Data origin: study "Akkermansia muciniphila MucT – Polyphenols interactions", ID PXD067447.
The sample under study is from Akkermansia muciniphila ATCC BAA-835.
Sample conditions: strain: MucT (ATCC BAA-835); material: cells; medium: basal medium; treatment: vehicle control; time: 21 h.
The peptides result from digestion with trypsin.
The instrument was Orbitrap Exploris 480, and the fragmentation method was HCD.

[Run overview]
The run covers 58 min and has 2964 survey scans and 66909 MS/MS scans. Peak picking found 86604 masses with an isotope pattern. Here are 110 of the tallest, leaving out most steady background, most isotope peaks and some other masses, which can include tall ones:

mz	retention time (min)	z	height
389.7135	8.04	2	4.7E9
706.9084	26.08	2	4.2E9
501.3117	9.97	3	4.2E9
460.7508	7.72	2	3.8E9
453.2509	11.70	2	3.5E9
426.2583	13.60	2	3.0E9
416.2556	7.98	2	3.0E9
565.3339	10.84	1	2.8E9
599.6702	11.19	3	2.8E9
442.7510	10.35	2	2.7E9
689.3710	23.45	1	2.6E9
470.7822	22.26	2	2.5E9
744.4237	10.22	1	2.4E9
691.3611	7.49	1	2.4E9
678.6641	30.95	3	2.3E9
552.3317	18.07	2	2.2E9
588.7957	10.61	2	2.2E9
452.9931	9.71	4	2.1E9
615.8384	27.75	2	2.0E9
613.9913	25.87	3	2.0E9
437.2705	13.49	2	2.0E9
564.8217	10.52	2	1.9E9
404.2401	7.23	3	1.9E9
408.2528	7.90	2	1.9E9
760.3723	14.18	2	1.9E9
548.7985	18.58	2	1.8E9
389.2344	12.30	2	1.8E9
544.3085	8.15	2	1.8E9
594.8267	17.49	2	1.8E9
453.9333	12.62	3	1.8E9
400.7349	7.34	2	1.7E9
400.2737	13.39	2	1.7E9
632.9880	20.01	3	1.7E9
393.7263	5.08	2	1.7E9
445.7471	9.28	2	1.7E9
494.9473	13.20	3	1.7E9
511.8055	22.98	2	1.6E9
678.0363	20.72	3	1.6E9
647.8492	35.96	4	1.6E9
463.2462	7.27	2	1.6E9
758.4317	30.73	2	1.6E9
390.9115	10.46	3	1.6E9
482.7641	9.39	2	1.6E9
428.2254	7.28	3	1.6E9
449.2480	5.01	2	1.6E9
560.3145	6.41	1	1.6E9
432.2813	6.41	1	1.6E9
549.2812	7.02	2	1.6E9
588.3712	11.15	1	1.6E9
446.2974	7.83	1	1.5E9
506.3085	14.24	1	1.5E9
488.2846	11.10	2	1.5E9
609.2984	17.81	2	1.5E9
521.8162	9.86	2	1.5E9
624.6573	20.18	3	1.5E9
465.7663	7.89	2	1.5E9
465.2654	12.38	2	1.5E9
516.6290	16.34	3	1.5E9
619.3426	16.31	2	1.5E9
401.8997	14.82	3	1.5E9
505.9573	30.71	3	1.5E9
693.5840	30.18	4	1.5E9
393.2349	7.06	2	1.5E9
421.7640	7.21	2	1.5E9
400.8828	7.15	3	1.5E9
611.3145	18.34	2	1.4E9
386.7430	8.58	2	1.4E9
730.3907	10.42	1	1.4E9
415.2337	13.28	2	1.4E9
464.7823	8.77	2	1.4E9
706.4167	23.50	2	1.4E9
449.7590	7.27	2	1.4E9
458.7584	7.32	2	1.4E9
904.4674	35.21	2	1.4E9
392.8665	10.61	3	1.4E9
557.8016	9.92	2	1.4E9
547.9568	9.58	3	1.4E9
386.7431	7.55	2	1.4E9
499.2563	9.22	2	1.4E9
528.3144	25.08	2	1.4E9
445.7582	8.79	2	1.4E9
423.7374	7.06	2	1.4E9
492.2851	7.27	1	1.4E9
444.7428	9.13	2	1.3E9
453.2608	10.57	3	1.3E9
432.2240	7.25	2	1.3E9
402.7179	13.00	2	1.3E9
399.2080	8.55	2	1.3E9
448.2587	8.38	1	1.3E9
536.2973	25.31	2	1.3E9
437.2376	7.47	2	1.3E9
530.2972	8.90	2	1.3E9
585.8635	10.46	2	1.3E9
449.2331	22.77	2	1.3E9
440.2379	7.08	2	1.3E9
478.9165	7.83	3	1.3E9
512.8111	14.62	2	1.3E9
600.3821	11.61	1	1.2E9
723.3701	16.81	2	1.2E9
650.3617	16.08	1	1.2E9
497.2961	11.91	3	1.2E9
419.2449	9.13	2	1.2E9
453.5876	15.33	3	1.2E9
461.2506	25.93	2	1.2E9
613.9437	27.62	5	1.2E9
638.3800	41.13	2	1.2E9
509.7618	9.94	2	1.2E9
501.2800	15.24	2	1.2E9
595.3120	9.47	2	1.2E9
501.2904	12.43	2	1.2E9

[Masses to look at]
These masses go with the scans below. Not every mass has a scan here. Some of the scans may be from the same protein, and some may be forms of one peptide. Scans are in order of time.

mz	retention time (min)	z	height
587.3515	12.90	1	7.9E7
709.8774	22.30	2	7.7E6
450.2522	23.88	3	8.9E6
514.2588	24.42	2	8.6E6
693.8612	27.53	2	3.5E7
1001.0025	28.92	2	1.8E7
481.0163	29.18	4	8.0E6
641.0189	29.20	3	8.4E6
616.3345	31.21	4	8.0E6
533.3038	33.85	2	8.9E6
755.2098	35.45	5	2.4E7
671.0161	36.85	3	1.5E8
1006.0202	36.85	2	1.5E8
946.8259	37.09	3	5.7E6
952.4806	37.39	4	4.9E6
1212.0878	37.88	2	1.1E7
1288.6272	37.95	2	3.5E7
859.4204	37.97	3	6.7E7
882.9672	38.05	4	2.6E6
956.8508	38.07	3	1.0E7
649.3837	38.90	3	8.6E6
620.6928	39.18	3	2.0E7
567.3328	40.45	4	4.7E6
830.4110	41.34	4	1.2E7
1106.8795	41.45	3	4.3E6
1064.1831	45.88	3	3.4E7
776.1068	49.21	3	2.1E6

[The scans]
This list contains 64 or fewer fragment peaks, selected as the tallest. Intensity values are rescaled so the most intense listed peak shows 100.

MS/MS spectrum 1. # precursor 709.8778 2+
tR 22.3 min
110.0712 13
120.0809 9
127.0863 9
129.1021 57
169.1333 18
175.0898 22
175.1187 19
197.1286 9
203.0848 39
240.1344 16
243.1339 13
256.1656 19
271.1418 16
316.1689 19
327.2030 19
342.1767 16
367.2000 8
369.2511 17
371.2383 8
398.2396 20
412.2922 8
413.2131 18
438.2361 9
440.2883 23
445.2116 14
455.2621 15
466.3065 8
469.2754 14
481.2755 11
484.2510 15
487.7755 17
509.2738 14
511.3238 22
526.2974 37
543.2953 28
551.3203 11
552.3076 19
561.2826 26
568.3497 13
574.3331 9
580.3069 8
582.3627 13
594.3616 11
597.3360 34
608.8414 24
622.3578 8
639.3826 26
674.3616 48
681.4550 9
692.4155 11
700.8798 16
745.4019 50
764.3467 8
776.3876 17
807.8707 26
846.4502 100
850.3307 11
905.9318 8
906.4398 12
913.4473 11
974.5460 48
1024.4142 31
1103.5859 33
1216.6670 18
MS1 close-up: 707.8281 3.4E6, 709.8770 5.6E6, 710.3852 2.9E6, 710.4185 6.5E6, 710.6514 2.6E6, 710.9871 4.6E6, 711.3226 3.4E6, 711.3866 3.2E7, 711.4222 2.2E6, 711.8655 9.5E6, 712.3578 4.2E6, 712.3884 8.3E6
Shortlist:
#1 AMLEKTALSCPVR [99%]
Peak identities:
169.1333	int(PV-CO)
175.0898	a2
175.1187	y1
197.1286	int(PV)
203.0848	b2
243.1339	int(LE)
316.1689	b3
371.2383	y3
445.2116	b4
487.7755	y9²⁺
543.2953	y10-H2O²⁺
561.2826	y5
608.8414	y11²⁺
674.3616	b6
700.8798	precursor-H2O²⁺
846.4502	y8
974.5460	y9
1103.5859	y10
1216.6670	y11
Apparently also in the isolation window: MERSGFNSDPVSLEQDEHSDNVSVR (4+), giving y5 574.3331, y7 776.3876, y8 913.4473, b9 1024.4142

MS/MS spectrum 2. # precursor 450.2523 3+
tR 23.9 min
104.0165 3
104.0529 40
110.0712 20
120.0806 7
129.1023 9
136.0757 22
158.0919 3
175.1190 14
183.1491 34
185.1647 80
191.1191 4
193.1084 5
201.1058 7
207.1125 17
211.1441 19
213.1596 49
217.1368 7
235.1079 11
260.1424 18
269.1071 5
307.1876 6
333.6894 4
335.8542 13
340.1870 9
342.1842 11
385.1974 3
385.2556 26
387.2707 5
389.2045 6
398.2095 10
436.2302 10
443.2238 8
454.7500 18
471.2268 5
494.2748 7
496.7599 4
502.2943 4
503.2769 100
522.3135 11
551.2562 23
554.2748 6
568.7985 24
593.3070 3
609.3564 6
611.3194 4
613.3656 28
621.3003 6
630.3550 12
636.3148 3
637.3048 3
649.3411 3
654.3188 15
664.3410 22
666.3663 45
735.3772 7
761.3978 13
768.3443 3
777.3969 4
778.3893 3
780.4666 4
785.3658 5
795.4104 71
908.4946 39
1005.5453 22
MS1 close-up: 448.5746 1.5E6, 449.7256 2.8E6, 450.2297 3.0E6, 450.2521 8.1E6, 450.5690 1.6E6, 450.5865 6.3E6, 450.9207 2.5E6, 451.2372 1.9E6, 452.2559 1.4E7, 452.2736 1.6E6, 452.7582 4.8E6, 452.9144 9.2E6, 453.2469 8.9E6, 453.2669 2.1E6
Shortlist:
#1 VIMPLEGSHPLR [99%]
Peak identities:
104.0529	imm(M)
110.0712	imm(H)
158.0919	y1-NH3
175.1190	y1
183.1491	int(PL-CO)
185.1647	a2
211.1441	int(PL)
213.1596	b2
333.6894	y6²⁺
335.8542	y9³⁺
340.1870	int(PLE)
342.1842	int(IMP)
385.2556	y3
389.2045	y7-H2O²⁺
398.2095	y7²⁺
454.7500	y8²⁺
471.2268	int(MPLE)
494.2748	y9-H2O²⁺
503.2769	y9²⁺
522.3135	y4
568.7985	y10²⁺
621.3003	int(PLEGSH)
649.3411	y6-NH3
666.3663	y6
777.3969	y7-H2O
778.3893	y7-NH3
795.4104	y7
908.4946	y8
1005.5453	y9

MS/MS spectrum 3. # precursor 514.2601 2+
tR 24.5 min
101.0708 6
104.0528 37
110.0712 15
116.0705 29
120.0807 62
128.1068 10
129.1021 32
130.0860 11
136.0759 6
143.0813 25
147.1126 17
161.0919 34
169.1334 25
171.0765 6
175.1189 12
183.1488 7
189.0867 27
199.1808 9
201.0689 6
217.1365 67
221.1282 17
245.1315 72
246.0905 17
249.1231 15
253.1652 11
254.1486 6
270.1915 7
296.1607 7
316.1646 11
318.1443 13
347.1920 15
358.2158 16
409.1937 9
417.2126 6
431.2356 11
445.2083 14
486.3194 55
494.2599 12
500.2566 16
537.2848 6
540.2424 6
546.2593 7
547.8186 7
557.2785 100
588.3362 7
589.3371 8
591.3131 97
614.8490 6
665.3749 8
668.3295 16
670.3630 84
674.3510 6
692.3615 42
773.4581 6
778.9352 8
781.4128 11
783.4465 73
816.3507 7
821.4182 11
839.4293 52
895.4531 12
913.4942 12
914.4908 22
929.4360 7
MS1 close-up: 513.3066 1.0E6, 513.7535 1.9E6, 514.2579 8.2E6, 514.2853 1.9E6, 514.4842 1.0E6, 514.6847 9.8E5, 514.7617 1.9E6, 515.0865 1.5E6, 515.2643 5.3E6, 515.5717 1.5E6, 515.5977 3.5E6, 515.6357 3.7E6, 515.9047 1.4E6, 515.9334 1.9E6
Shortlist:
#1 STFTPFAEK [99%]
Peak identities:
120.0807	imm(F)
129.1021	y1-H2O
130.0860	y1-NH3
147.1126	y1
161.0919	a2
171.0765	b2-H2O
189.0867	b2
296.1607	y5²⁺
316.1646	int(PFA)
318.1443	b3-H2O
347.1920	y3
417.2126	int(TPFA)
445.2083	int(PFAE)
494.2599	y4
591.3131	y5
674.3510	y6-H2O
692.3615	y6
821.4182	y7-H2O
839.4293	y7
Apparently also in the isolation window: IMILGGGPNR (2+), giving y1 175.1189, b2 245.1315, b3 358.2158, y5 500.2566, y6 557.2785, y7 670.3630, y8 783.4465, y9 914.4908

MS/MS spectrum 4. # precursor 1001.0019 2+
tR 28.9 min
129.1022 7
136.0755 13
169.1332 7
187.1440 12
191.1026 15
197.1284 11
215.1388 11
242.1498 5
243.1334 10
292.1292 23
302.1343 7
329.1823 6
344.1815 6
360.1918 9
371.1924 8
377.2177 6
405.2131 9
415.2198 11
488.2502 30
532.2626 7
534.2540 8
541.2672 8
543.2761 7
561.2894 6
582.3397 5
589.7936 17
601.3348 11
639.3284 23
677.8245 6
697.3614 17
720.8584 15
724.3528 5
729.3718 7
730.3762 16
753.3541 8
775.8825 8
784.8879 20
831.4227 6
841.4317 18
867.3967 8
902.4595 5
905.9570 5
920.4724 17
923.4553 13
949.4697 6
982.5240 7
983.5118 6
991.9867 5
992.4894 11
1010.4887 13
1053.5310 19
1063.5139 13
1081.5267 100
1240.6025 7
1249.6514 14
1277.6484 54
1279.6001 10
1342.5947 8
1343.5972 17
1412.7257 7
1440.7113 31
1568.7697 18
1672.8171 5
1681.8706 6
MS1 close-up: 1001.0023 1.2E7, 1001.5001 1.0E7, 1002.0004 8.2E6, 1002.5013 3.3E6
Shortlist:
#1 TLNPRDPESAPVYQLETA [99%]
Peak identities:
136.0755	imm(Y)
187.1440	a2
191.1026	y2
197.1284	b2-H2O
215.1388	b2
242.1498	int(QL)
243.1334	int(LE)
292.1292	int(YQ)
302.1343	y3-H2O
329.1823	b3
344.1815	int(LET)
360.1918	int(PVY)
371.1924	int(QLE)
405.2131	int(YQL)
415.2198	y4-H2O
488.2502	int(PVYQ)
532.2626	b10-H2O²⁺
534.2540	int(YQLE)
541.2672	b10²⁺
543.2761	y5-H2O
561.2894	y5
582.3397	b5
589.7936	b11²⁺
601.3348	int(PVYQL)
639.3284	b12²⁺
697.3614	b6
720.8584	b13²⁺
724.3528	y6
730.3762	int(PVYQLE)
775.8825	b14-H2O²⁺
784.8879	b14²⁺
841.4317	b15²⁺
902.4595	y8-H2O
905.9570	b16²⁺
920.4724	y8
923.4553	b8
991.9867	precursor-H2O²⁺
992.4894	precursor-NH3²⁺
1010.4887	b9
1053.5310	a10
1063.5139	b10-H2O
1081.5267	b10
1249.6514	a12
1277.6484	b12
1412.7257	a13
1440.7113	b13
1568.7697	b14
1672.8171	y15

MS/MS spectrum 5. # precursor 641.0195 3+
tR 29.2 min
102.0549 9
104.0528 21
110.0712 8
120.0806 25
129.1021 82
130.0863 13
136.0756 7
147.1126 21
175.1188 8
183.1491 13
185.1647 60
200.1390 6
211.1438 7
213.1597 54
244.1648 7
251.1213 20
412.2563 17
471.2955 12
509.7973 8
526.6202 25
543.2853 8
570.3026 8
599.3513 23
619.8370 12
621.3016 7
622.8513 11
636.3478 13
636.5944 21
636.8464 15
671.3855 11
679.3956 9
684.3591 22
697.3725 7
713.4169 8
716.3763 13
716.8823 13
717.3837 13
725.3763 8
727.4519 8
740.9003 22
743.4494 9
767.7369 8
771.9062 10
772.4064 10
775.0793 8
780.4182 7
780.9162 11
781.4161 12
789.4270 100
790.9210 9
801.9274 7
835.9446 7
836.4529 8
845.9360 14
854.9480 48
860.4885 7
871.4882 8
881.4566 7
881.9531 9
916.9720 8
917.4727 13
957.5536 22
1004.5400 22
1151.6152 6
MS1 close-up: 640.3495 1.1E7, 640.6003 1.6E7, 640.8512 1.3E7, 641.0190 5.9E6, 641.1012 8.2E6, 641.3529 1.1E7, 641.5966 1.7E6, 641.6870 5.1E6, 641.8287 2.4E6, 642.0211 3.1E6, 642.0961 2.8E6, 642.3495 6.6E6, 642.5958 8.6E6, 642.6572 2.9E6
Relative to scan 2, this peptide measures about 572.30 Da heavier. Recurring here: that scan's b2. Shifted by that mass, divided by the ion's charge: that scan's y3 to 957.5536 (y8 here), y6²⁺ to 619.8370 (y11²⁺ here), y7²⁺ to 684.3591 (y12²⁺ here), y8²⁺ to 740.9003 (y13²⁺ here), y9²⁺ to 789.4270 (y14²⁺ here).
Shortlist:
#1 VIMPLEGSHPLRAMLEK [99%]
Peak identities:
102.0549	imm(E)
104.0528	imm(M)
110.0712	imm(H)
129.1021	y1-H2O
130.0863	y1-NH3
147.1126	y1
183.1491	int(PL-CO)
185.1647	a2
211.1438	int(PL)
213.1597	b2
526.6202	y14³⁺
570.3026	y15³⁺
619.8370	y11²⁺
621.3016	int(PLEGSH)
684.3591	y12²⁺
740.9003	y13²⁺
780.4182	y14-H2O²⁺
780.9162	y14-NH3²⁺
781.4161	y14-NH3²⁺ iso1
789.4270	y14²⁺
845.9360	y15-H2O²⁺
854.9480	y15²⁺
957.5536	y8
Apparently also in the isolation window: MFGSFTTVPAPK (2+), giving y2 244.1648, y4 412.2563, y7 713.4169, y8 860.4885, y10 1004.5400, y11 1151.6152

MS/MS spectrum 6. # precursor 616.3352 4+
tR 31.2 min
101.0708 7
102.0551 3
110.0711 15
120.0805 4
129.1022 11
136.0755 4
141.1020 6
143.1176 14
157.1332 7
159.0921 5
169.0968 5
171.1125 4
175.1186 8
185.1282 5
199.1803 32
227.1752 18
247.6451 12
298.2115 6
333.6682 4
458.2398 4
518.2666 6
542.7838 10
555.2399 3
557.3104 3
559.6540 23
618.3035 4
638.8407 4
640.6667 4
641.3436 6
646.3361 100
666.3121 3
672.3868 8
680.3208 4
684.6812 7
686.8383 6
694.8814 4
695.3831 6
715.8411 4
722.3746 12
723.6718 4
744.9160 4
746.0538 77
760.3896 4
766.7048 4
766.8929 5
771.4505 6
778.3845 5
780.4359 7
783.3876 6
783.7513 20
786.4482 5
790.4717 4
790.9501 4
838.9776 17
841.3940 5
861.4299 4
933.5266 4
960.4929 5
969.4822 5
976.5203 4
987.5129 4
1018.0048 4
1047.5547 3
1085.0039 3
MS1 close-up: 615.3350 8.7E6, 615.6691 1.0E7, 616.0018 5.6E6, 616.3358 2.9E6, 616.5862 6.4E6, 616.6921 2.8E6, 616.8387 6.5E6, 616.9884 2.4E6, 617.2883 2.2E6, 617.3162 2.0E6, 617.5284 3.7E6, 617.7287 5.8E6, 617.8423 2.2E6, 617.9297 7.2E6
Shortlist:
#1 ILAIDPAIRNTGYAVVEGDYRR [90%]
Peak identities:
102.0551	imm(E)
136.0755	imm(Y)
141.1020	int(PA-CO)
143.1176	int(AV-CO)
157.1332	int(LA-CO)
169.0968	int(PA)
171.1125	int(AV)
175.1186	y1
185.1282	int(LA)
199.1803	a2
227.1752	b2
247.6451	y3²⁺
298.2115	b3
333.6682	y5²⁺
646.3361	y17³⁺
684.6812	y18³⁺
722.3746	y19³⁺
746.0538	y20³⁺
783.7513	y21³⁺
960.4929	y17-NH3²⁺
1018.0048	y18-NH3²⁺

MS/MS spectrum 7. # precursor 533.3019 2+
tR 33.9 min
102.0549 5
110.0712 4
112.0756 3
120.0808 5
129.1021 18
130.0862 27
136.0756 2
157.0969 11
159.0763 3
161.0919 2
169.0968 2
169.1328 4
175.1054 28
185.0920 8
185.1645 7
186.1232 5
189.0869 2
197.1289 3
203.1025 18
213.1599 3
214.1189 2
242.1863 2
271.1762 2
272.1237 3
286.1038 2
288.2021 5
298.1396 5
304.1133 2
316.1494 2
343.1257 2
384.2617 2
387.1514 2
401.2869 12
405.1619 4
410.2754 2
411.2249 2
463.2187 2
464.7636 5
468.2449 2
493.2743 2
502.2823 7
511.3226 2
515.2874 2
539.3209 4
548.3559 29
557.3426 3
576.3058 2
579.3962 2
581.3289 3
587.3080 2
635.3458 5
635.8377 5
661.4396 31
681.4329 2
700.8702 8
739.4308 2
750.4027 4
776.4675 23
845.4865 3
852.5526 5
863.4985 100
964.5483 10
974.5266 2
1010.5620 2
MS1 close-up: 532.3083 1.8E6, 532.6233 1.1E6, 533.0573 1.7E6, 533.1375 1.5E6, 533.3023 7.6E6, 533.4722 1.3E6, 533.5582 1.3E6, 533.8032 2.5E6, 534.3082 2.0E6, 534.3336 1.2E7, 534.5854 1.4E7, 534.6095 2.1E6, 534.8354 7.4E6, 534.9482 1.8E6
Shortlist:
#1 TTSDLFLLR [99%]
Peak identities:
120.0808	imm(F)
161.0919	int(TS-CO)
175.1054	a2
185.0920	b2-H2O
189.0869	int(TS)
203.1025	b2
271.1762	y2-NH3
272.1237	b3-H2O
286.1038	int(TSD-H2O)
288.2021	y2
298.1396	int(SDL-H2O)
304.1133	int(TSD)
316.1494	int(SDL)
384.2617	y3-NH3
387.1514	b4-H2O
401.2869	y3
405.1619	b4
463.2187	int(SDLF)
548.3559	y4
661.4396	y5
776.4675	y6
845.4865	y7-H2O
863.4985	y7
964.5483	y8

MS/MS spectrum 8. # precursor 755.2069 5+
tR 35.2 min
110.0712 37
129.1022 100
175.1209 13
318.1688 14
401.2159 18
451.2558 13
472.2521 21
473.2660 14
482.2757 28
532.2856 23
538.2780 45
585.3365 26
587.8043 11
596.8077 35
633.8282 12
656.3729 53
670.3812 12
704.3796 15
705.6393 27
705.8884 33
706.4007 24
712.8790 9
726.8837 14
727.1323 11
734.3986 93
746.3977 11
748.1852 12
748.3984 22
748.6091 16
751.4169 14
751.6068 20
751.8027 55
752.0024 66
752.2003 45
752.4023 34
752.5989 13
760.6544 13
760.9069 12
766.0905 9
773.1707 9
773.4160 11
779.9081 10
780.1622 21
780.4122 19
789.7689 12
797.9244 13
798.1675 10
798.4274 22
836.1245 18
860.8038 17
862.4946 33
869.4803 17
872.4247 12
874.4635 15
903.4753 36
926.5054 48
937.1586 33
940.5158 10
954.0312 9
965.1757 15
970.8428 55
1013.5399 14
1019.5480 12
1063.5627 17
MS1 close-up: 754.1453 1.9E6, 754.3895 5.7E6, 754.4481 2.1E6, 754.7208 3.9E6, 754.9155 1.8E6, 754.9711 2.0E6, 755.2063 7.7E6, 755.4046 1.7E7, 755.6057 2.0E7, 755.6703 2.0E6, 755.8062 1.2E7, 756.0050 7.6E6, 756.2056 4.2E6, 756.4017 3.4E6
Shortlist:
#1 SRFFPVKTTSDLFLLRSDAIAVDEHGNVALAPER [99%]
Peak identities:
110.0712	imm(H)
175.1209	y1
318.1688	b5²⁺
401.2159	y3
472.2521	y4
473.2660	b8-H2O²⁺
482.2757	b8²⁺
532.2856	y10²⁺
538.2780	b4
585.3365	y5
587.8043	y11-H2O²⁺
596.8077	y11²⁺
633.8282	b11²⁺
656.3729	y6
704.3796	b18³⁺
706.4007	a6
734.3986	b6
751.6068	precursor-H2O⁵⁺
751.8027	precursor-NH3⁵⁺
752.0024	precursor-NH3⁵⁺ iso1
752.2003	precursor-NH3⁵⁺ iso2
752.4023	precursor-NH3⁵⁺ iso3
798.4274	y22³⁺
836.1245	y23³⁺
860.8038	b23³⁺
862.4946	b7
869.4803	y8
874.4635	y24³⁺
903.4753	y25³⁺
926.5054	y9
937.1586	y26³⁺
970.8428	y27³⁺
1013.5399	y28³⁺
1063.5627	y10

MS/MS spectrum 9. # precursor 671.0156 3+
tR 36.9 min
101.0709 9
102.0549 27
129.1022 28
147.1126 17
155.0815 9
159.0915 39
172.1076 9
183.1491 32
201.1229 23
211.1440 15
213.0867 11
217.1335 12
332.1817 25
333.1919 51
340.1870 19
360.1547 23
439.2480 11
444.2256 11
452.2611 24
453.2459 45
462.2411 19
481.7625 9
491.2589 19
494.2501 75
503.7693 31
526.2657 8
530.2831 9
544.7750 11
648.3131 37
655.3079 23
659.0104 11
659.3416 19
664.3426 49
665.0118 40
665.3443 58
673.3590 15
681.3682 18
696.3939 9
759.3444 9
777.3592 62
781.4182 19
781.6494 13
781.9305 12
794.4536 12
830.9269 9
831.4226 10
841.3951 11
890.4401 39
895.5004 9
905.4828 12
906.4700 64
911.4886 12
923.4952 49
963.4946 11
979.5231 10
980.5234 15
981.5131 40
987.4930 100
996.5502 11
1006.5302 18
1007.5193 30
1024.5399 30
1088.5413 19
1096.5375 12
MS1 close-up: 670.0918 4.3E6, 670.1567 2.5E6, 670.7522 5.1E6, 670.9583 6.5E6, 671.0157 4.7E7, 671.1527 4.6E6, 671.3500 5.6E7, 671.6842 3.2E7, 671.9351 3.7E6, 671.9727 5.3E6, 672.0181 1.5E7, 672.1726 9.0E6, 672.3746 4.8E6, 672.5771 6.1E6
Shortlist:
#1 QALRPDLETPIEWEWK [99%]
Peak identities:
101.0709	a1
102.0549	imm(E)
129.1022	y1-H2O
147.1126	y1
159.0915	imm(W)
172.1076	a2
183.1491	int(PI-CO)
211.1440	int(PI)
213.0867	int(PD)
332.1817	b6-H2O²⁺
333.1919	y2
340.1870	int(PIE)
444.2256	y3-H2O
452.2611	b4-NH3
453.2459	b8-H2O²⁺
494.2501	y7²⁺
503.7693	b9-H2O²⁺
526.2657	int(PIEW)
544.7750	y8²⁺
648.3131	y4
655.3079	int(PIEWE)
664.3426	b6-NH3
665.0118	precursor-H2O³⁺
665.3443	precursor-NH3³⁺
673.3590	b12-H2O²⁺
681.3682	b6
759.3444	y5-H2O
777.3592	y5
794.4536	b7
830.9269	b14-H2O²⁺
831.4226	b14-H2O²⁺ iso1
890.4401	y6
895.5004	a8
905.4828	b8-H2O
906.4700	y14²⁺
923.4952	b8
987.4930	y7
996.5502	a9
1006.5302	b9-H2O
1007.5193	b9-NH3
1024.5399	b9
1088.5413	y8

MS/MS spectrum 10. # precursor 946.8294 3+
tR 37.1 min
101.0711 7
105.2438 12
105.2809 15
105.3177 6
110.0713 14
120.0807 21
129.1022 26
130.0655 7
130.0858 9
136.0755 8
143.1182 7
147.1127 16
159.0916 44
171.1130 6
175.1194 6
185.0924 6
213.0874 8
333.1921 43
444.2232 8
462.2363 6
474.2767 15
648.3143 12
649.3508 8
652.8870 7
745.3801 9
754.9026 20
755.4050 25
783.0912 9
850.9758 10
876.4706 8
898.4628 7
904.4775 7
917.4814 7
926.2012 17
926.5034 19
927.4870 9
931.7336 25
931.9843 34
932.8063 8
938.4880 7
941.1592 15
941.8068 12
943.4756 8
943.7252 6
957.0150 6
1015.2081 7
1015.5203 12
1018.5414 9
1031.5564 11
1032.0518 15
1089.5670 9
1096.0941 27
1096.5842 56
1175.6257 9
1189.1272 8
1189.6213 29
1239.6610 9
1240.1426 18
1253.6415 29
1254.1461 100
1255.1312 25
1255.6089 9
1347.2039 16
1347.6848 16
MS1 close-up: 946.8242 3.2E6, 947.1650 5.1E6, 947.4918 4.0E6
Against scan 9, this peptide measures about 827.44 Da heavier. Recurring here: that scan's y1, y2 and y4.
Shortlist:
#1 TALSCPVRQALRPDLETPIEWEWK [90%]
Peak identities:
101.0711	imm(Q)
129.1022	y1-H2O
130.0858	y1-NH3
147.1127	y1
159.0916	imm(W)
333.1921	y2
444.2232	y3-H2O
462.2363	y3
648.3143	y4
754.9026	b14²⁺
755.4050	b14²⁺ iso1
917.4814	b17-H2O²⁺
926.5034	b17²⁺
938.4880	b9-H2O
941.1592	precursor-NH3³⁺
1031.5564	b19²⁺
1032.0518	b19²⁺ iso1
1096.0941	b20²⁺
1189.1272	b21²⁺
1253.6415	b22²⁺

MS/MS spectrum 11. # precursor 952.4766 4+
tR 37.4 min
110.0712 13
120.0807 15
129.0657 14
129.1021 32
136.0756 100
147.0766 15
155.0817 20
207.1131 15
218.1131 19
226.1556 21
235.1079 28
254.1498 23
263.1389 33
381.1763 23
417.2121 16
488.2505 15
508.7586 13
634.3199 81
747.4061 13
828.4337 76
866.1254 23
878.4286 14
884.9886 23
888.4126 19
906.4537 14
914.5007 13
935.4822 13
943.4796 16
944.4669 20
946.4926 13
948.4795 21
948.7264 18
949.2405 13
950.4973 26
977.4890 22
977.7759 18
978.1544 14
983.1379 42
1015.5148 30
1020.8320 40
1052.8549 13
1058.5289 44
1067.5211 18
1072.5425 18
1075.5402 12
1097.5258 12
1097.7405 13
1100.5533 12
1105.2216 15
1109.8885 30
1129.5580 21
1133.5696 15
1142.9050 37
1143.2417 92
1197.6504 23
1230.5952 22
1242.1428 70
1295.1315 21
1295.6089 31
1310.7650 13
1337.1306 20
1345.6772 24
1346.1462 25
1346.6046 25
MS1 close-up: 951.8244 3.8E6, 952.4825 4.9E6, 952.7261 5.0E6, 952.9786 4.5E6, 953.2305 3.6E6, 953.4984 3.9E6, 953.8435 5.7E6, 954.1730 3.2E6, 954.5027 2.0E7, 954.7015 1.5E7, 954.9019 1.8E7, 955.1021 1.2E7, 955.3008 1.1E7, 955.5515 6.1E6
Shortlist:
#1 GRFHFQDGAVLRGTLLMENDSDETKEILPGVYAGA [90%]
Peak identities:
110.0712	imm(H)
120.0807	imm(F)
129.0657	y2-H2O
136.0756	imm(Y)
147.0766	y2
155.0817	int(PG)
207.1131	int(YA-CO)
218.1131	y3
235.1079	int(YA)
254.1498	int(PGV)
263.1389	int(VY)
381.1763	y4
417.2121	int(PGVY)
488.2505	int(PGVYA)
634.3199	y7
747.4061	y8
828.4337	b15²⁺
884.9886	b16²⁺
888.4126	b7
950.4973	b17²⁺
983.1379	b26³⁺
1020.8320	b27³⁺
1058.5289	b28³⁺
1067.5211	y20-H2O²⁺
1097.5258	b10-H2O
1109.8885	b30³⁺
1129.5580	b20²⁺
1142.9050	b31³⁺
1143.2417	b31³⁺ iso1
1230.5952	b22²⁺
1295.1315	b23²⁺
1337.1306	b24-NH3²⁺

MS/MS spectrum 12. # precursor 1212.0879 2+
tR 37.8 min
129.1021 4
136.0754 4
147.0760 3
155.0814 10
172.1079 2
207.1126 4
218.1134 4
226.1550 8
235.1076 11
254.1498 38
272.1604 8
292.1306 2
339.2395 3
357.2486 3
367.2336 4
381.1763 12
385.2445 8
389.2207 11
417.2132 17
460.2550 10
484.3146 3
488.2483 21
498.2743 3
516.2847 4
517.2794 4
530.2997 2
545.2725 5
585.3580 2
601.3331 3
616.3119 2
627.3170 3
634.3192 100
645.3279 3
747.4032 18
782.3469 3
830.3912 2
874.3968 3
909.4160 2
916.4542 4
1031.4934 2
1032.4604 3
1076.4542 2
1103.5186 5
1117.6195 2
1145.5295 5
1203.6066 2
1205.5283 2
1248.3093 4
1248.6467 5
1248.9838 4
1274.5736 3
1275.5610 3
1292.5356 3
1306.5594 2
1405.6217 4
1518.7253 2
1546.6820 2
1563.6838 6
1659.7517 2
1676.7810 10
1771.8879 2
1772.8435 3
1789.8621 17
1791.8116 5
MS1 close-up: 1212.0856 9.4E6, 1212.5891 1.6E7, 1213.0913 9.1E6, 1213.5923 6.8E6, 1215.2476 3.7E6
Relative to scan 11, this peptide measures about 1383.72 Da lighter. Shared peaks include scan 11's y2, y3, y4, y7 and y8.
Shortlist:
#1 GTLLMENDSDETKEILPGVYAGA [99%]
Peak identities:
136.0754	imm(Y)
147.0760	y2
155.0814	int(PG)
207.1126	int(YA-CO)
218.1134	y3
235.1076	int(YA)
254.1498	b3-H2O
272.1604	b3
292.1306	int(YAG)
357.2486	a4
367.2336	b4-H2O
381.1763	y4
385.2445	b4
417.2132	int(PGVY)
484.3146	int(KEIL)
488.2483	int(PGVYA)
498.2743	b5-H2O
516.2847	b5
545.2725	int(PGVYAG)
627.3170	b6-H2O
634.3192	y7
645.3279	b6
747.4032	y8
782.3469	b14²⁺
874.3968	b8
1076.4542	b10
1117.6195	y11
1563.6838	b14
1659.7517	b15-NH3
1676.7810	b15
1789.8621	b16

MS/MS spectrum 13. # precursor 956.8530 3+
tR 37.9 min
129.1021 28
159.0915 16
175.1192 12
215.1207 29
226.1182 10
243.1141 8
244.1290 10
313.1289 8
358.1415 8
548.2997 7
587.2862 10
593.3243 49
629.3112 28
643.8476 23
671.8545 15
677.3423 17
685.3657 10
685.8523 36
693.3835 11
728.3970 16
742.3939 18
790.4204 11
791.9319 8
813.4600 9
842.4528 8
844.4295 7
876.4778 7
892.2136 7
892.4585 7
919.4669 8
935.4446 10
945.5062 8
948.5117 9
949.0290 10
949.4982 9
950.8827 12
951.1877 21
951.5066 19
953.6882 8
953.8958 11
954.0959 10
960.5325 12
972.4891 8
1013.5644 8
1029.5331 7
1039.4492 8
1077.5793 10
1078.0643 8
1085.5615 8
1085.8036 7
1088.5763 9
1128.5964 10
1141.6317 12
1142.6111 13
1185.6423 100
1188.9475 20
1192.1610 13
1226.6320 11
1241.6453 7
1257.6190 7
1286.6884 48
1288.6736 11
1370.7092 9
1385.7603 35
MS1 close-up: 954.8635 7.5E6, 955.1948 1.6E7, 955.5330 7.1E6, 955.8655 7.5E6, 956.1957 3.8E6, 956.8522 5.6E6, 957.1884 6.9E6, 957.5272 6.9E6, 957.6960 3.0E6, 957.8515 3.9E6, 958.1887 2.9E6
Shortlist: no peptide assigned

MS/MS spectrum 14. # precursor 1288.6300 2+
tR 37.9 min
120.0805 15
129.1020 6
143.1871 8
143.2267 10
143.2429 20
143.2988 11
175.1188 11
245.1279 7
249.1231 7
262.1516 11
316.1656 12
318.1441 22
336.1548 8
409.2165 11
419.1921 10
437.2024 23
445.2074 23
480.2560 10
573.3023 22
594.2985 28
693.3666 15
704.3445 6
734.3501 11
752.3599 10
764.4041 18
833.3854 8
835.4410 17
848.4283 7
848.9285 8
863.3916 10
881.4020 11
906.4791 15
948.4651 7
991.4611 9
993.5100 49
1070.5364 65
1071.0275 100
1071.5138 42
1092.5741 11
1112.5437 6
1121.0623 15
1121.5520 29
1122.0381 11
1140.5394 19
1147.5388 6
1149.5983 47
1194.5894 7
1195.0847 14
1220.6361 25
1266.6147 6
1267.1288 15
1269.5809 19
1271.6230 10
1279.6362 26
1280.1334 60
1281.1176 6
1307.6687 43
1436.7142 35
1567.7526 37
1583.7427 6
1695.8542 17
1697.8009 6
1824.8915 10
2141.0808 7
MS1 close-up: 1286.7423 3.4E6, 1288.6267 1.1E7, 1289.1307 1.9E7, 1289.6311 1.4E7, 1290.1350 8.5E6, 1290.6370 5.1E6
Shortlist:
#1 STFTPFAEKMESAGVSAAAVNAFSR [99%]
Peak identities:
120.0805	imm(F)
175.1188	y1
245.1279	int(PF)
249.1231	int(TF)
262.1516	y2
316.1656	int(PFA)
318.1441	b3-H2O
336.1548	b3
409.2165	y3
419.1921	b4-H2O
437.2024	b4
445.2074	int(PFAE)
480.2560	y4
573.3023	int(PFAEK)
594.2985	y5
693.3666	y6
704.3445	int(PFAEKM)
734.3501	b7-H2O
752.3599	b7
764.4041	y7
835.4410	y8
848.4283	y17²⁺
848.9285	y17²⁺ iso1
863.3916	b8-H2O
881.4020	b8
906.4791	y9
948.4651	y19²⁺
993.5100	y10
1070.5364	y21²⁺
1092.5741	y11
1112.5437	y22-NH3²⁺
1140.5394	b10
1149.5983	y12
1194.5894	y23²⁺
1195.0847	y23²⁺ iso1
1220.6361	y13
1269.5809	b11
1307.6687	y14
1436.7142	y15
1567.7526	y16
1583.7427	b15
1695.8542	y17
1824.8915	y18

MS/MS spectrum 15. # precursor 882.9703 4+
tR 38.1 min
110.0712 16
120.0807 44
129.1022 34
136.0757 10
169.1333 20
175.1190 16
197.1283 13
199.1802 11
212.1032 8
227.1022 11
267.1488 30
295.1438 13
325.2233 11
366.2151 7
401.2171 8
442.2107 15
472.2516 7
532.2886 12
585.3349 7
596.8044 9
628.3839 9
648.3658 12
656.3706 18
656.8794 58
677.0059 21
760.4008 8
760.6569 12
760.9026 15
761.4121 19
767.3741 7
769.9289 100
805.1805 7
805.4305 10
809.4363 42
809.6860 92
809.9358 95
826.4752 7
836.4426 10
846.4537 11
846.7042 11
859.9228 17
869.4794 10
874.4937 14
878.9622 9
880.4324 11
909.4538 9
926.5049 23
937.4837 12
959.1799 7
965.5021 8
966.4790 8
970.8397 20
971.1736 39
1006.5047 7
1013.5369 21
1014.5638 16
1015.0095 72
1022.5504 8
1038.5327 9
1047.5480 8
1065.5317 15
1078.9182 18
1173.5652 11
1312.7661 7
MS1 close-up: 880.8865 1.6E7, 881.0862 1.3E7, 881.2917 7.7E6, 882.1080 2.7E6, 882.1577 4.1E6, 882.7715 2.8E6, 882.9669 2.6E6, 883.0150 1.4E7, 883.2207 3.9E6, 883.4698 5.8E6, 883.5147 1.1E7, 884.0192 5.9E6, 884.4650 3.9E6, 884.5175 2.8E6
Against scan 8, the neutral mass is about 243.15 Da lighter. The peaks in common include scan 8's y5, y6, y8, y9, y10²⁺, y11²⁺, y27³⁺ and y28³⁺.
Shortlist:
#1 FFPVKTTSDLFLLRSDAIAVDEHGNVALAPER [90%]
Peak identities:
110.0712	imm(H)
120.0807	imm(F)
175.1190	y1
267.1488	a2
295.1438	b2
325.2233	int(PVK)
401.2171	y3
472.2516	y4
532.2886	y10²⁺
585.3349	y5
596.8044	y11²⁺
656.3706	y6
809.4363	y30⁴⁺
809.6860	y30⁴⁺ iso1
809.9358	y30⁴⁺ iso2
869.4794	y8
880.4324	y17-NH3²⁺
926.5049	y9
970.8397	y27³⁺
971.1736	y27³⁺ iso1
1006.5047	b9-NH3
1013.5369	y28³⁺
1078.9182	y30³⁺

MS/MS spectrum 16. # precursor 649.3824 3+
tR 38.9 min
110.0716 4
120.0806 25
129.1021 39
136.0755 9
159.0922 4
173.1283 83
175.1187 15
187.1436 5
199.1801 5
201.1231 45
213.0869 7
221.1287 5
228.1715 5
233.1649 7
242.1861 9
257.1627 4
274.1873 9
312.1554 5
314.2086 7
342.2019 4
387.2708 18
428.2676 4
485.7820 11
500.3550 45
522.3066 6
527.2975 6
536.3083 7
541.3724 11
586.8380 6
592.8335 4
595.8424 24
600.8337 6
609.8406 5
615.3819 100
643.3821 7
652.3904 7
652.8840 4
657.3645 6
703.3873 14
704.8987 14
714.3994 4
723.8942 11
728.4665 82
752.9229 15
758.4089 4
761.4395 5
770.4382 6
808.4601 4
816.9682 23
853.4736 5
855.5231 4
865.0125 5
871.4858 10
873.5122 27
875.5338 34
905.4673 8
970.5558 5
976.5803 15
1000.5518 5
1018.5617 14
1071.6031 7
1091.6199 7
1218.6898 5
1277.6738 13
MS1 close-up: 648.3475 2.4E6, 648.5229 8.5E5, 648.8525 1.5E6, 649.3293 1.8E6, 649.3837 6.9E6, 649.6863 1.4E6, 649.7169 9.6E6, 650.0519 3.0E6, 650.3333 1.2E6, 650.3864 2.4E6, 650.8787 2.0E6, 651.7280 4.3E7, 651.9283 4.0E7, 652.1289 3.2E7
Shortlist:
#1 SLLKVKGEDTFLDLIVR [99%]
Peak identities:
120.0806	imm(F)
173.1283	a2
175.1187	y1
201.1231	b2
228.1715	int(KV)
242.1861	int(LK)
257.1627	y2-NH3
274.1873	y2
314.2086	b3
342.2019	int(LDL)
387.2708	y3
428.2676	b8²⁺
485.7820	b9²⁺
500.3550	y4
527.2975	b10-H2O²⁺
536.3083	b10²⁺
541.3724	b5
600.8337	b11-H2O²⁺
609.8406	b11²⁺
615.3819	y5
643.3821	precursor-H2O³⁺
703.3873	y12²⁺
723.8942	b13²⁺
728.4665	y6
752.9229	y13²⁺
808.4601	y14-NH3²⁺
816.9682	y14²⁺
855.5231	b8
873.5122	y15²⁺
875.5338	y7
970.5558	b9
976.5803	y8
1071.6031	b10
1277.6738	y11

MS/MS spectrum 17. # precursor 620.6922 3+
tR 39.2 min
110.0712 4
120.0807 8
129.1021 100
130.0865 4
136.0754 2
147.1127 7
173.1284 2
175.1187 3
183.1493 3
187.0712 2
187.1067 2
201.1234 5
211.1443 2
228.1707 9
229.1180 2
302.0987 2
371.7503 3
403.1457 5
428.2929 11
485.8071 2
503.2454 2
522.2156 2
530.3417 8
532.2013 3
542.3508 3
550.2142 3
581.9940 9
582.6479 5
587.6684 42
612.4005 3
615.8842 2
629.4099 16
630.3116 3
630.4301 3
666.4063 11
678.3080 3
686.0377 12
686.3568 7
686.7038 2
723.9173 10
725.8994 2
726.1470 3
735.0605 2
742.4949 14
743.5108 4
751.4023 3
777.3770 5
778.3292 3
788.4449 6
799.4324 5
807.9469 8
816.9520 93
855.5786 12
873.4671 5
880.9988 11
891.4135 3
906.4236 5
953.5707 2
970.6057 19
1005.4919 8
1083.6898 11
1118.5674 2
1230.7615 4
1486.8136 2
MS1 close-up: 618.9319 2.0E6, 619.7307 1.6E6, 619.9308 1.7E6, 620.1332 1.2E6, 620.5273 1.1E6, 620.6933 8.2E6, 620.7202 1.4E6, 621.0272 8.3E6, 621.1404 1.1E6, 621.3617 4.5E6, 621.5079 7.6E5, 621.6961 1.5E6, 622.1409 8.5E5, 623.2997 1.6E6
Shortlist:
#1 VKGEDTFLDLIVRQVK [99%]
Peak identities:
120.0807	imm(F)
129.1021	y1-H2O
130.0865	y1-NH3
147.1127	y1
187.0712	int(GE)
201.1234	int(LD-CO)
211.1443	b2-NH3
228.1707	b2
229.1180	int(LD)
302.0987	int(GED)
371.7503	y6²⁺
403.1457	int(GEDT)
428.2929	y7²⁺
485.8071	y8²⁺
503.2454	b9²⁺
530.3417	y4
542.3508	y9²⁺
587.6684	y15³⁺
615.8842	y10²⁺
629.4099	y5
630.3116	b6
666.4063	y11²⁺
723.9173	y12²⁺
742.4949	y6
777.3770	b7
788.4449	y13²⁺
799.4324	b14-NH3²⁺
807.9469	b14²⁺
816.9520	y14²⁺
855.5786	y7
880.9988	y15²⁺
953.5707	y8-NH3
970.6057	y8
1005.4919	b9
1083.6898	y9
1118.5674	b10
1230.7615	y10

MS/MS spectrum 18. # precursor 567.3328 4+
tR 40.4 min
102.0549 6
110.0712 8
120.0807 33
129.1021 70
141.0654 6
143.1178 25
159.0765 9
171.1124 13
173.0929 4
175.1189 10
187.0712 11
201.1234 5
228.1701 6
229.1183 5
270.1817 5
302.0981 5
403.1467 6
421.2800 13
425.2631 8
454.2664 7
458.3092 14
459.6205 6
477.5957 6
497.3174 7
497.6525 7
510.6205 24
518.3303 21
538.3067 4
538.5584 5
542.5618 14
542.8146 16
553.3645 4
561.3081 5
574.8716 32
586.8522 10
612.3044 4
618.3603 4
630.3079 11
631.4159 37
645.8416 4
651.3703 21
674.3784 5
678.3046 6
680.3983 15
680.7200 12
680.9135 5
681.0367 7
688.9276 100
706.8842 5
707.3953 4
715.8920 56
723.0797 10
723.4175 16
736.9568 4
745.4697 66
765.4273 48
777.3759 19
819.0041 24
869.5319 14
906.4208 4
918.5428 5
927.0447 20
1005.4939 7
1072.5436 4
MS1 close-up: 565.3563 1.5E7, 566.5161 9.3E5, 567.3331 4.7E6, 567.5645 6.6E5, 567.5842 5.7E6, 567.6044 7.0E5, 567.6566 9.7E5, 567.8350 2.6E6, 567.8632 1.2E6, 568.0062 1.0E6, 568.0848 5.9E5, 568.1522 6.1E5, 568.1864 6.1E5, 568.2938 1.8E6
Relative to scan 17, this peptide measures about 406.25 Da heavier. The peaks in common include scan 17's b2, b6, b7 and b9. Shifted by that mass, divided by the ion's charge: scan 17's y1 to 553.3645 (y4 here), y6²⁺ to 574.8716 (y9²⁺ here), y7²⁺ to 631.4159 (y10²⁺ here), y8²⁺ to 688.9276 (y11²⁺ here), y9²⁺ to 745.4697 (y12²⁺ here).
Shortlist:
#1 VKGEDTFLDLIVRQVKHLR [99%]
Peak identities:
102.0549	imm(E)
110.0712	imm(H)
120.0807	imm(F)
159.0765	int(GE-CO)
175.1189	y1
187.0712	int(GE)
201.1234	int(LD-CO)
228.1701	b2
229.1183	int(LD)
302.0981	int(GED)
403.1467	int(GEDT)
421.2800	y10³⁺
425.2631	y3
459.6205	y11³⁺
497.3174	y12³⁺
497.6525	y12³⁺ iso1
518.3303	y8²⁺
542.5618	y18⁴⁺
542.8146	y18⁴⁺ iso1
553.3645	y4
574.8716	y9²⁺
612.3044	b6-H2O
618.3603	y15³⁺
630.3079	b6
631.4159	y10²⁺
688.9276	y11²⁺
723.0797	y18³⁺
723.4175	y18³⁺ iso1
736.9568	y12-NH3²⁺
745.4697	y12²⁺
777.3759	b7
819.0041	y13²⁺
869.5319	y14²⁺
918.5428	y15-NH3²⁺
927.0447	y15²⁺
1005.4939	b9

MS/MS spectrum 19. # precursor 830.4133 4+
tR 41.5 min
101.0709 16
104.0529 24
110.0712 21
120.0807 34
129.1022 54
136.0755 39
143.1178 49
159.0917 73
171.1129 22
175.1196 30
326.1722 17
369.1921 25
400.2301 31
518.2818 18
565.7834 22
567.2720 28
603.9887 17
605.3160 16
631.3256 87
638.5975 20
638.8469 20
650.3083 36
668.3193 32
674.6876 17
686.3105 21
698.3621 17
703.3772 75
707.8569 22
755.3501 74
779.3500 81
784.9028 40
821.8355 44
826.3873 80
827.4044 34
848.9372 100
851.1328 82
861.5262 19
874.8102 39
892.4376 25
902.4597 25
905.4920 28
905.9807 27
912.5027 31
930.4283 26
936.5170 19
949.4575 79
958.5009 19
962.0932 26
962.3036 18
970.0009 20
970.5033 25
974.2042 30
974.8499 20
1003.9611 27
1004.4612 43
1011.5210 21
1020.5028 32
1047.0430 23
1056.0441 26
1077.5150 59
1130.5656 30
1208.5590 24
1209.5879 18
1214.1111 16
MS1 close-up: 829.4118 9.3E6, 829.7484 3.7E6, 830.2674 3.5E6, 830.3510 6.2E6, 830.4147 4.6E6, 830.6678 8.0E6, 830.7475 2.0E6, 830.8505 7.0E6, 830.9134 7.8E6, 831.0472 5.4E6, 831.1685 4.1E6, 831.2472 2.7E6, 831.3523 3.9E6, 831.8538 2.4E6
Shortlist:
#1 KTLNPRDPESAPVYQLETAMGAGIECFPGAR [99%]
Peak identities:
101.0709	imm(Q)
104.0529	imm(M)
120.0807	imm(F)
136.0755	imm(Y)
143.1178	int(GI-CO)
171.1129	int(GI)
175.1196	y1
400.2301	y4
603.9887	b16³⁺
605.3160	b11²⁺
650.3083	y6
703.3772	b13²⁺
755.3501	y15²⁺
779.3500	y7
784.9028	b14²⁺
848.9372	b15²⁺
892.4376	y8
949.4575	y9
970.0009	b17²⁺
970.5033	b17²⁺ iso1
1011.5210	b18-H2O²⁺
1020.5028	y10
1047.0430	b19-H2O²⁺
1056.0441	b19²⁺
1077.5150	y11
1208.5590	y12
1214.1111	b23²⁺

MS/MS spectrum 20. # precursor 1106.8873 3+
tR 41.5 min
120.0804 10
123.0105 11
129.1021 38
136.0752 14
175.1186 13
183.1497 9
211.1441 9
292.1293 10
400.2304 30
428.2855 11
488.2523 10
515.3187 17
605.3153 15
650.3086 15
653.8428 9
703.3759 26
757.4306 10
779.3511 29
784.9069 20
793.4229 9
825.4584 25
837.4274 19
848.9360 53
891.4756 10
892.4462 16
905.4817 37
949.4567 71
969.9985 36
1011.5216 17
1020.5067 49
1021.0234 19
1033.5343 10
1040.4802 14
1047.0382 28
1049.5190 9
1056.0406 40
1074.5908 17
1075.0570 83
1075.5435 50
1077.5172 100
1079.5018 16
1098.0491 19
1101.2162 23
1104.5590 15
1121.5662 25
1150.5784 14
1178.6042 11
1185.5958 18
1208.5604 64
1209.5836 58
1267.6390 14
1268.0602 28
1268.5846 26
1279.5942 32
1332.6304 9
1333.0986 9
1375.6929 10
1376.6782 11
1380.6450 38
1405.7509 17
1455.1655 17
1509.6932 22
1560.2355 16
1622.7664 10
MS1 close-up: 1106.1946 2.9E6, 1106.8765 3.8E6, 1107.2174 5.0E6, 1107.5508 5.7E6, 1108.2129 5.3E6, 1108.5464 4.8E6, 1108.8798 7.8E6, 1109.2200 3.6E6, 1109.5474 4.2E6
The same neutral mass as scan 19, at another charge and at about the same time. Shared peaks include that scan's b19²⁺, y1, y4, y6, y7, y9, y11 and y12.
Shortlist:
#1 KTLNPRDPESAPVYQLETAMGAGIECFPGAR [90%]
Peak identities:
120.0804	imm(F)
136.0752	imm(Y)
175.1186	y1
292.1293	int(YQ)
400.2304	y4
488.2523	int(PVYQ)
605.3153	b11²⁺
650.3086	y6
653.8428	b12²⁺
703.3759	b13²⁺
779.3511	y7
784.9069	b14²⁺
825.4584	b7
848.9360	b15²⁺
905.4817	b16²⁺
949.4567	y9
969.9985	b17²⁺
1011.5216	b18-H2O²⁺
1033.5343	b9-H2O
1047.0382	b19-H2O²⁺
1056.0406	b19²⁺
1077.5172	y11
1101.2162	precursor-NH3³⁺
1121.5662	b20²⁺
1185.5958	b22²⁺
1208.5604	y12
1279.5942	y13
1380.6450	y14
1405.7509	b13
1509.6932	y15
1622.7664	y16

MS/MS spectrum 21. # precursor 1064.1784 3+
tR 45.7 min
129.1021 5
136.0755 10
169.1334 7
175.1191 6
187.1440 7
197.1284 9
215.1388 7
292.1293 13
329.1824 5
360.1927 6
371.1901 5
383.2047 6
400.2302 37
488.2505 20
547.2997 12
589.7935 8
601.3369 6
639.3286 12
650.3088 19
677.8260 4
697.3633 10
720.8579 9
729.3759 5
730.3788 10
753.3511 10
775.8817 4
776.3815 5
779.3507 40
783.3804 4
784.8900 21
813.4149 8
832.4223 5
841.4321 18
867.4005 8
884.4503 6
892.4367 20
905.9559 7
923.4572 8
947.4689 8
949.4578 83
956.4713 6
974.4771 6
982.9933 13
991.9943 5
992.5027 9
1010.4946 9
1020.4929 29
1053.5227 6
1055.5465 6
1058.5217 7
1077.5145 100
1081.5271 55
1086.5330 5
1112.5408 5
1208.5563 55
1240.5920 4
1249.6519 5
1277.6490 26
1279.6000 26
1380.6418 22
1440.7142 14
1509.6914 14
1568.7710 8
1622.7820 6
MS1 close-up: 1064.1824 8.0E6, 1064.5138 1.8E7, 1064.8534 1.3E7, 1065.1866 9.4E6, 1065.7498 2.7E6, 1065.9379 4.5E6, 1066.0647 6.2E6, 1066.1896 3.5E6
Compared with scan 19, the neutral mass is about 128.11 Da lighter. Recurring here: that scan's y4, y6, y7, y8, y9, y10, y11 and y12. Shifted by that mass, divided by the ion's charge: that scan's b13²⁺ to 639.3286 (b12²⁺ here), b14²⁺ to 720.8579 (b13²⁺ here), b15²⁺ to 784.8900 (b14²⁺ here), b17²⁺ to 905.9559 (b16²⁺ here), b19²⁺ to 991.9943 (b18²⁺ here).
Shortlist:
#1 TLNPRDPESAPVYQLETAMGAGIECFPGAR [99%]
Peak identities:
136.0755	imm(Y)
175.1191	y1
187.1440	a2
197.1284	b2-H2O
215.1388	b2
292.1293	int(YQ)
329.1824	b3
360.1927	int(PVY)
371.1901	int(QLE)
383.2047	y4-NH3
400.2302	y4
488.2505	int(PVYQ)
547.2997	y5
589.7935	b11²⁺
601.3369	int(PVYQL)
639.3286	b12²⁺
650.3088	y6
697.3633	b6
720.8579	b13²⁺
730.3788	int(PVYQLE)
775.8817	b14-H2O²⁺
776.3815	b14-NH3²⁺
779.3507	y7
784.8900	b14²⁺
832.4223	b15-H2O²⁺
841.4321	b15²⁺
867.4005	y17-NH3²⁺
892.4367	y8
905.9559	b16²⁺
923.4572	b8
947.4689	b17-H2O²⁺
949.4578	y9
956.4713	b17²⁺
982.9933	b18-H2O²⁺
991.9943	b18²⁺
992.5027	b18²⁺ iso1
1010.4946	b9
1020.4929	y10
1077.5145	y11
1081.5271	b10
1112.5408	b21-H2O²⁺
1208.5563	y12
1249.6519	a12
1277.6490	b12
1279.6000	y13
1380.6418	y14
1440.7142	b13
1509.6914	y15
1568.7710	b14
1622.7820	y16

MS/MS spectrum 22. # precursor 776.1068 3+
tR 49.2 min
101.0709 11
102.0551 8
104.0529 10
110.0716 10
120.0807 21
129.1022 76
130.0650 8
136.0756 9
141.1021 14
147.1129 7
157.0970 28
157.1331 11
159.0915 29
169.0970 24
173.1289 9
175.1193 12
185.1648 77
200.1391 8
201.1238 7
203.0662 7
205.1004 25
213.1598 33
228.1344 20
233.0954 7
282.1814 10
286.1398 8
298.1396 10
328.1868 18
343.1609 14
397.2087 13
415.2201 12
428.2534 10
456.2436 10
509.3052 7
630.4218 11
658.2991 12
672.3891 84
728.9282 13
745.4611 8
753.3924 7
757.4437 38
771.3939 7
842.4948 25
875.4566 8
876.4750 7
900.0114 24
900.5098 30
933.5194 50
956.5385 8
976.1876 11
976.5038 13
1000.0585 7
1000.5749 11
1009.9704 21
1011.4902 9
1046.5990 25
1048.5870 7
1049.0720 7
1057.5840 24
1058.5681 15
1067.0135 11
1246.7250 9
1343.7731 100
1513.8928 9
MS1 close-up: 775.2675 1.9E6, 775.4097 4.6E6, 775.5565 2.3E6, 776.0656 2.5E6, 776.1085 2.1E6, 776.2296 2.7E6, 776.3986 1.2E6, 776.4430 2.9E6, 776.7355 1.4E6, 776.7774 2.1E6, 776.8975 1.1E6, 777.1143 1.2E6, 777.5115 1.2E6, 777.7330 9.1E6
Shortlist:
#1 LVDSLDGLGLPSLIGMDKLTLR [99%]
Peak identities:
104.0529	imm(M)
173.1289	int(SL-CO)
175.1193	y1
185.1648	a2
201.1238	int(SL)
203.0662	int(DS)
213.1598	b2
228.1344	int(GLG)
286.1398	int(LDG)
328.1868	b3
343.1609	int(DGLG)
397.2087	b4-H2O
415.2201	b4
630.4218	y5
672.3891	y12²⁺
728.9282	y13²⁺
745.4611	y6
757.4437	y14²⁺
842.4948	y16²⁺
900.0114	y17²⁺
900.5098	y17²⁺ iso1
933.5194	y8
956.5385	y18²⁺
1000.0585	y19²⁺
1046.5990	y9
1048.5870	y20-H2O²⁺
1049.0720	y20-NH3²⁺
1057.5840	y20²⁺
1246.7250	y11
1343.7731	y12
1513.8928	y14

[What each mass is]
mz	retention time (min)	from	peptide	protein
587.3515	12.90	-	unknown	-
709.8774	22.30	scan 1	AMLEKTALSCPVR	OsmC family protein (B2ULH2)
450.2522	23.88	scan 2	VIMPLEGSHPLR	OsmC family protein (B2ULH2)
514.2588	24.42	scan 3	STFTPFAEK	UTP--glucose-1-phosphate uridylyltransferase (B2UMK3)
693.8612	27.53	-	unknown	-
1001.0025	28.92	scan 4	TLNPRDPESAPVYQLETA	UTP--glucose-1-phosphate uridylyltransferase (B2UMK3)
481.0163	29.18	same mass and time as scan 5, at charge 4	VIMPLEGSHPLRAMLEK	OsmC family protein (B2ULH2)
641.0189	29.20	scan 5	VIMPLEGSHPLRAMLEK	OsmC family protein (B2ULH2)
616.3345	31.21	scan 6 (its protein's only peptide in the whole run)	ILAIDPAIRNTGYAVVEGDYRR	ruvC (rests on one peptide)
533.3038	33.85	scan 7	TTSDLFLLR	UTP--glucose-1-phosphate uridylyltransferase (B2UMK3)
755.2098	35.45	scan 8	SRFFPVKTTSDLFLLRSDAIAVDEHGNVALAPER	UTP--glucose-1-phosphate uridylyltransferase (B2UMK3)
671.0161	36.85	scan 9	QALRPDLETPIEWEWK	OsmC family protein (B2ULH2)
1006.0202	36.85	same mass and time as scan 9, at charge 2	QALRPDLETPIEWEWK	OsmC family protein (B2ULH2)
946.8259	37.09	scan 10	TALSCPVRQALRPDLETPIEWEWK	OsmC family protein (B2ULH2)
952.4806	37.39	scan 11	GRFHFQDGAVLRGTLLMENDSDETKEILPGVYAGA	UTP--glucose-1-phosphate uridylyltransferase (B2UMK3)
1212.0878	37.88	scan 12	GTLLMENDSDETKEILPGVYAGA	UTP--glucose-1-phosphate uridylyltransferase (B2UMK3)
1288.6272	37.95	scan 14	STFTPFAEKMESAGVSAAAVNAFSR	UTP--glucose-1-phosphate uridylyltransferase (B2UMK3)
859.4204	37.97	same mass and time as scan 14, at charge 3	STFTPFAEKMESAGVSAAAVNAFSR	UTP--glucose-1-phosphate uridylyltransferase (B2UMK3)
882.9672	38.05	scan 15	FFPVKTTSDLFLLRSDAIAVDEHGNVALAPER	UTP--glucose-1-phosphate uridylyltransferase (B2UMK3)
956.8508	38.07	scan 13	unknown	-
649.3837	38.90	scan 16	SLLKVKGEDTFLDLIVR	UTP--glucose-1-phosphate uridylyltransferase (B2UMK3)
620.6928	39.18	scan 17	VKGEDTFLDLIVRQVK	UTP--glucose-1-phosphate uridylyltransferase (B2UMK3)
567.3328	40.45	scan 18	VKGEDTFLDLIVRQVKHLR	UTP--glucose-1-phosphate uridylyltransferase (B2UMK3)
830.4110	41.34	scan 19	KTLNPRDPESAPVYQLETAMGAGIECFPGAR	UTP--glucose-1-phosphate uridylyltransferase (B2UMK3)
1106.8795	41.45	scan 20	KTLNPRDPESAPVYQLETAMGAGIECFPGAR	UTP--glucose-1-phosphate uridylyltransferase (B2UMK3)
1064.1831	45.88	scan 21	TLNPRDPESAPVYQLETAMGAGIECFPGAR	UTP--glucose-1-phosphate uridylyltransferase (B2UMK3)
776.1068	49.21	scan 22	LVDSLDGLGLPSLIGMDKLTLR	UTP--glucose-1-phosphate uridylyltransferase (B2UMK3)

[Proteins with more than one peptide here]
- Scans 1, 2, 5, 9 and 10: 5 peptides of OsmC family protein (Amuc_1538, B2ULH2). These scans cover residues 96-136 of its 136 residues.
- Scans 3, 4, 7, 8, 11, 12, 14, 15, 16, 17, 18, 19, 20, 21 and 22: 14 peptides of UTP--glucose-1-phosphate uridylyltransferase (Amuc_1741, B2UMK3). These scans cover residues 2-26, 91-113, 319-349, 356-389 and 405-461 of its 461 residues.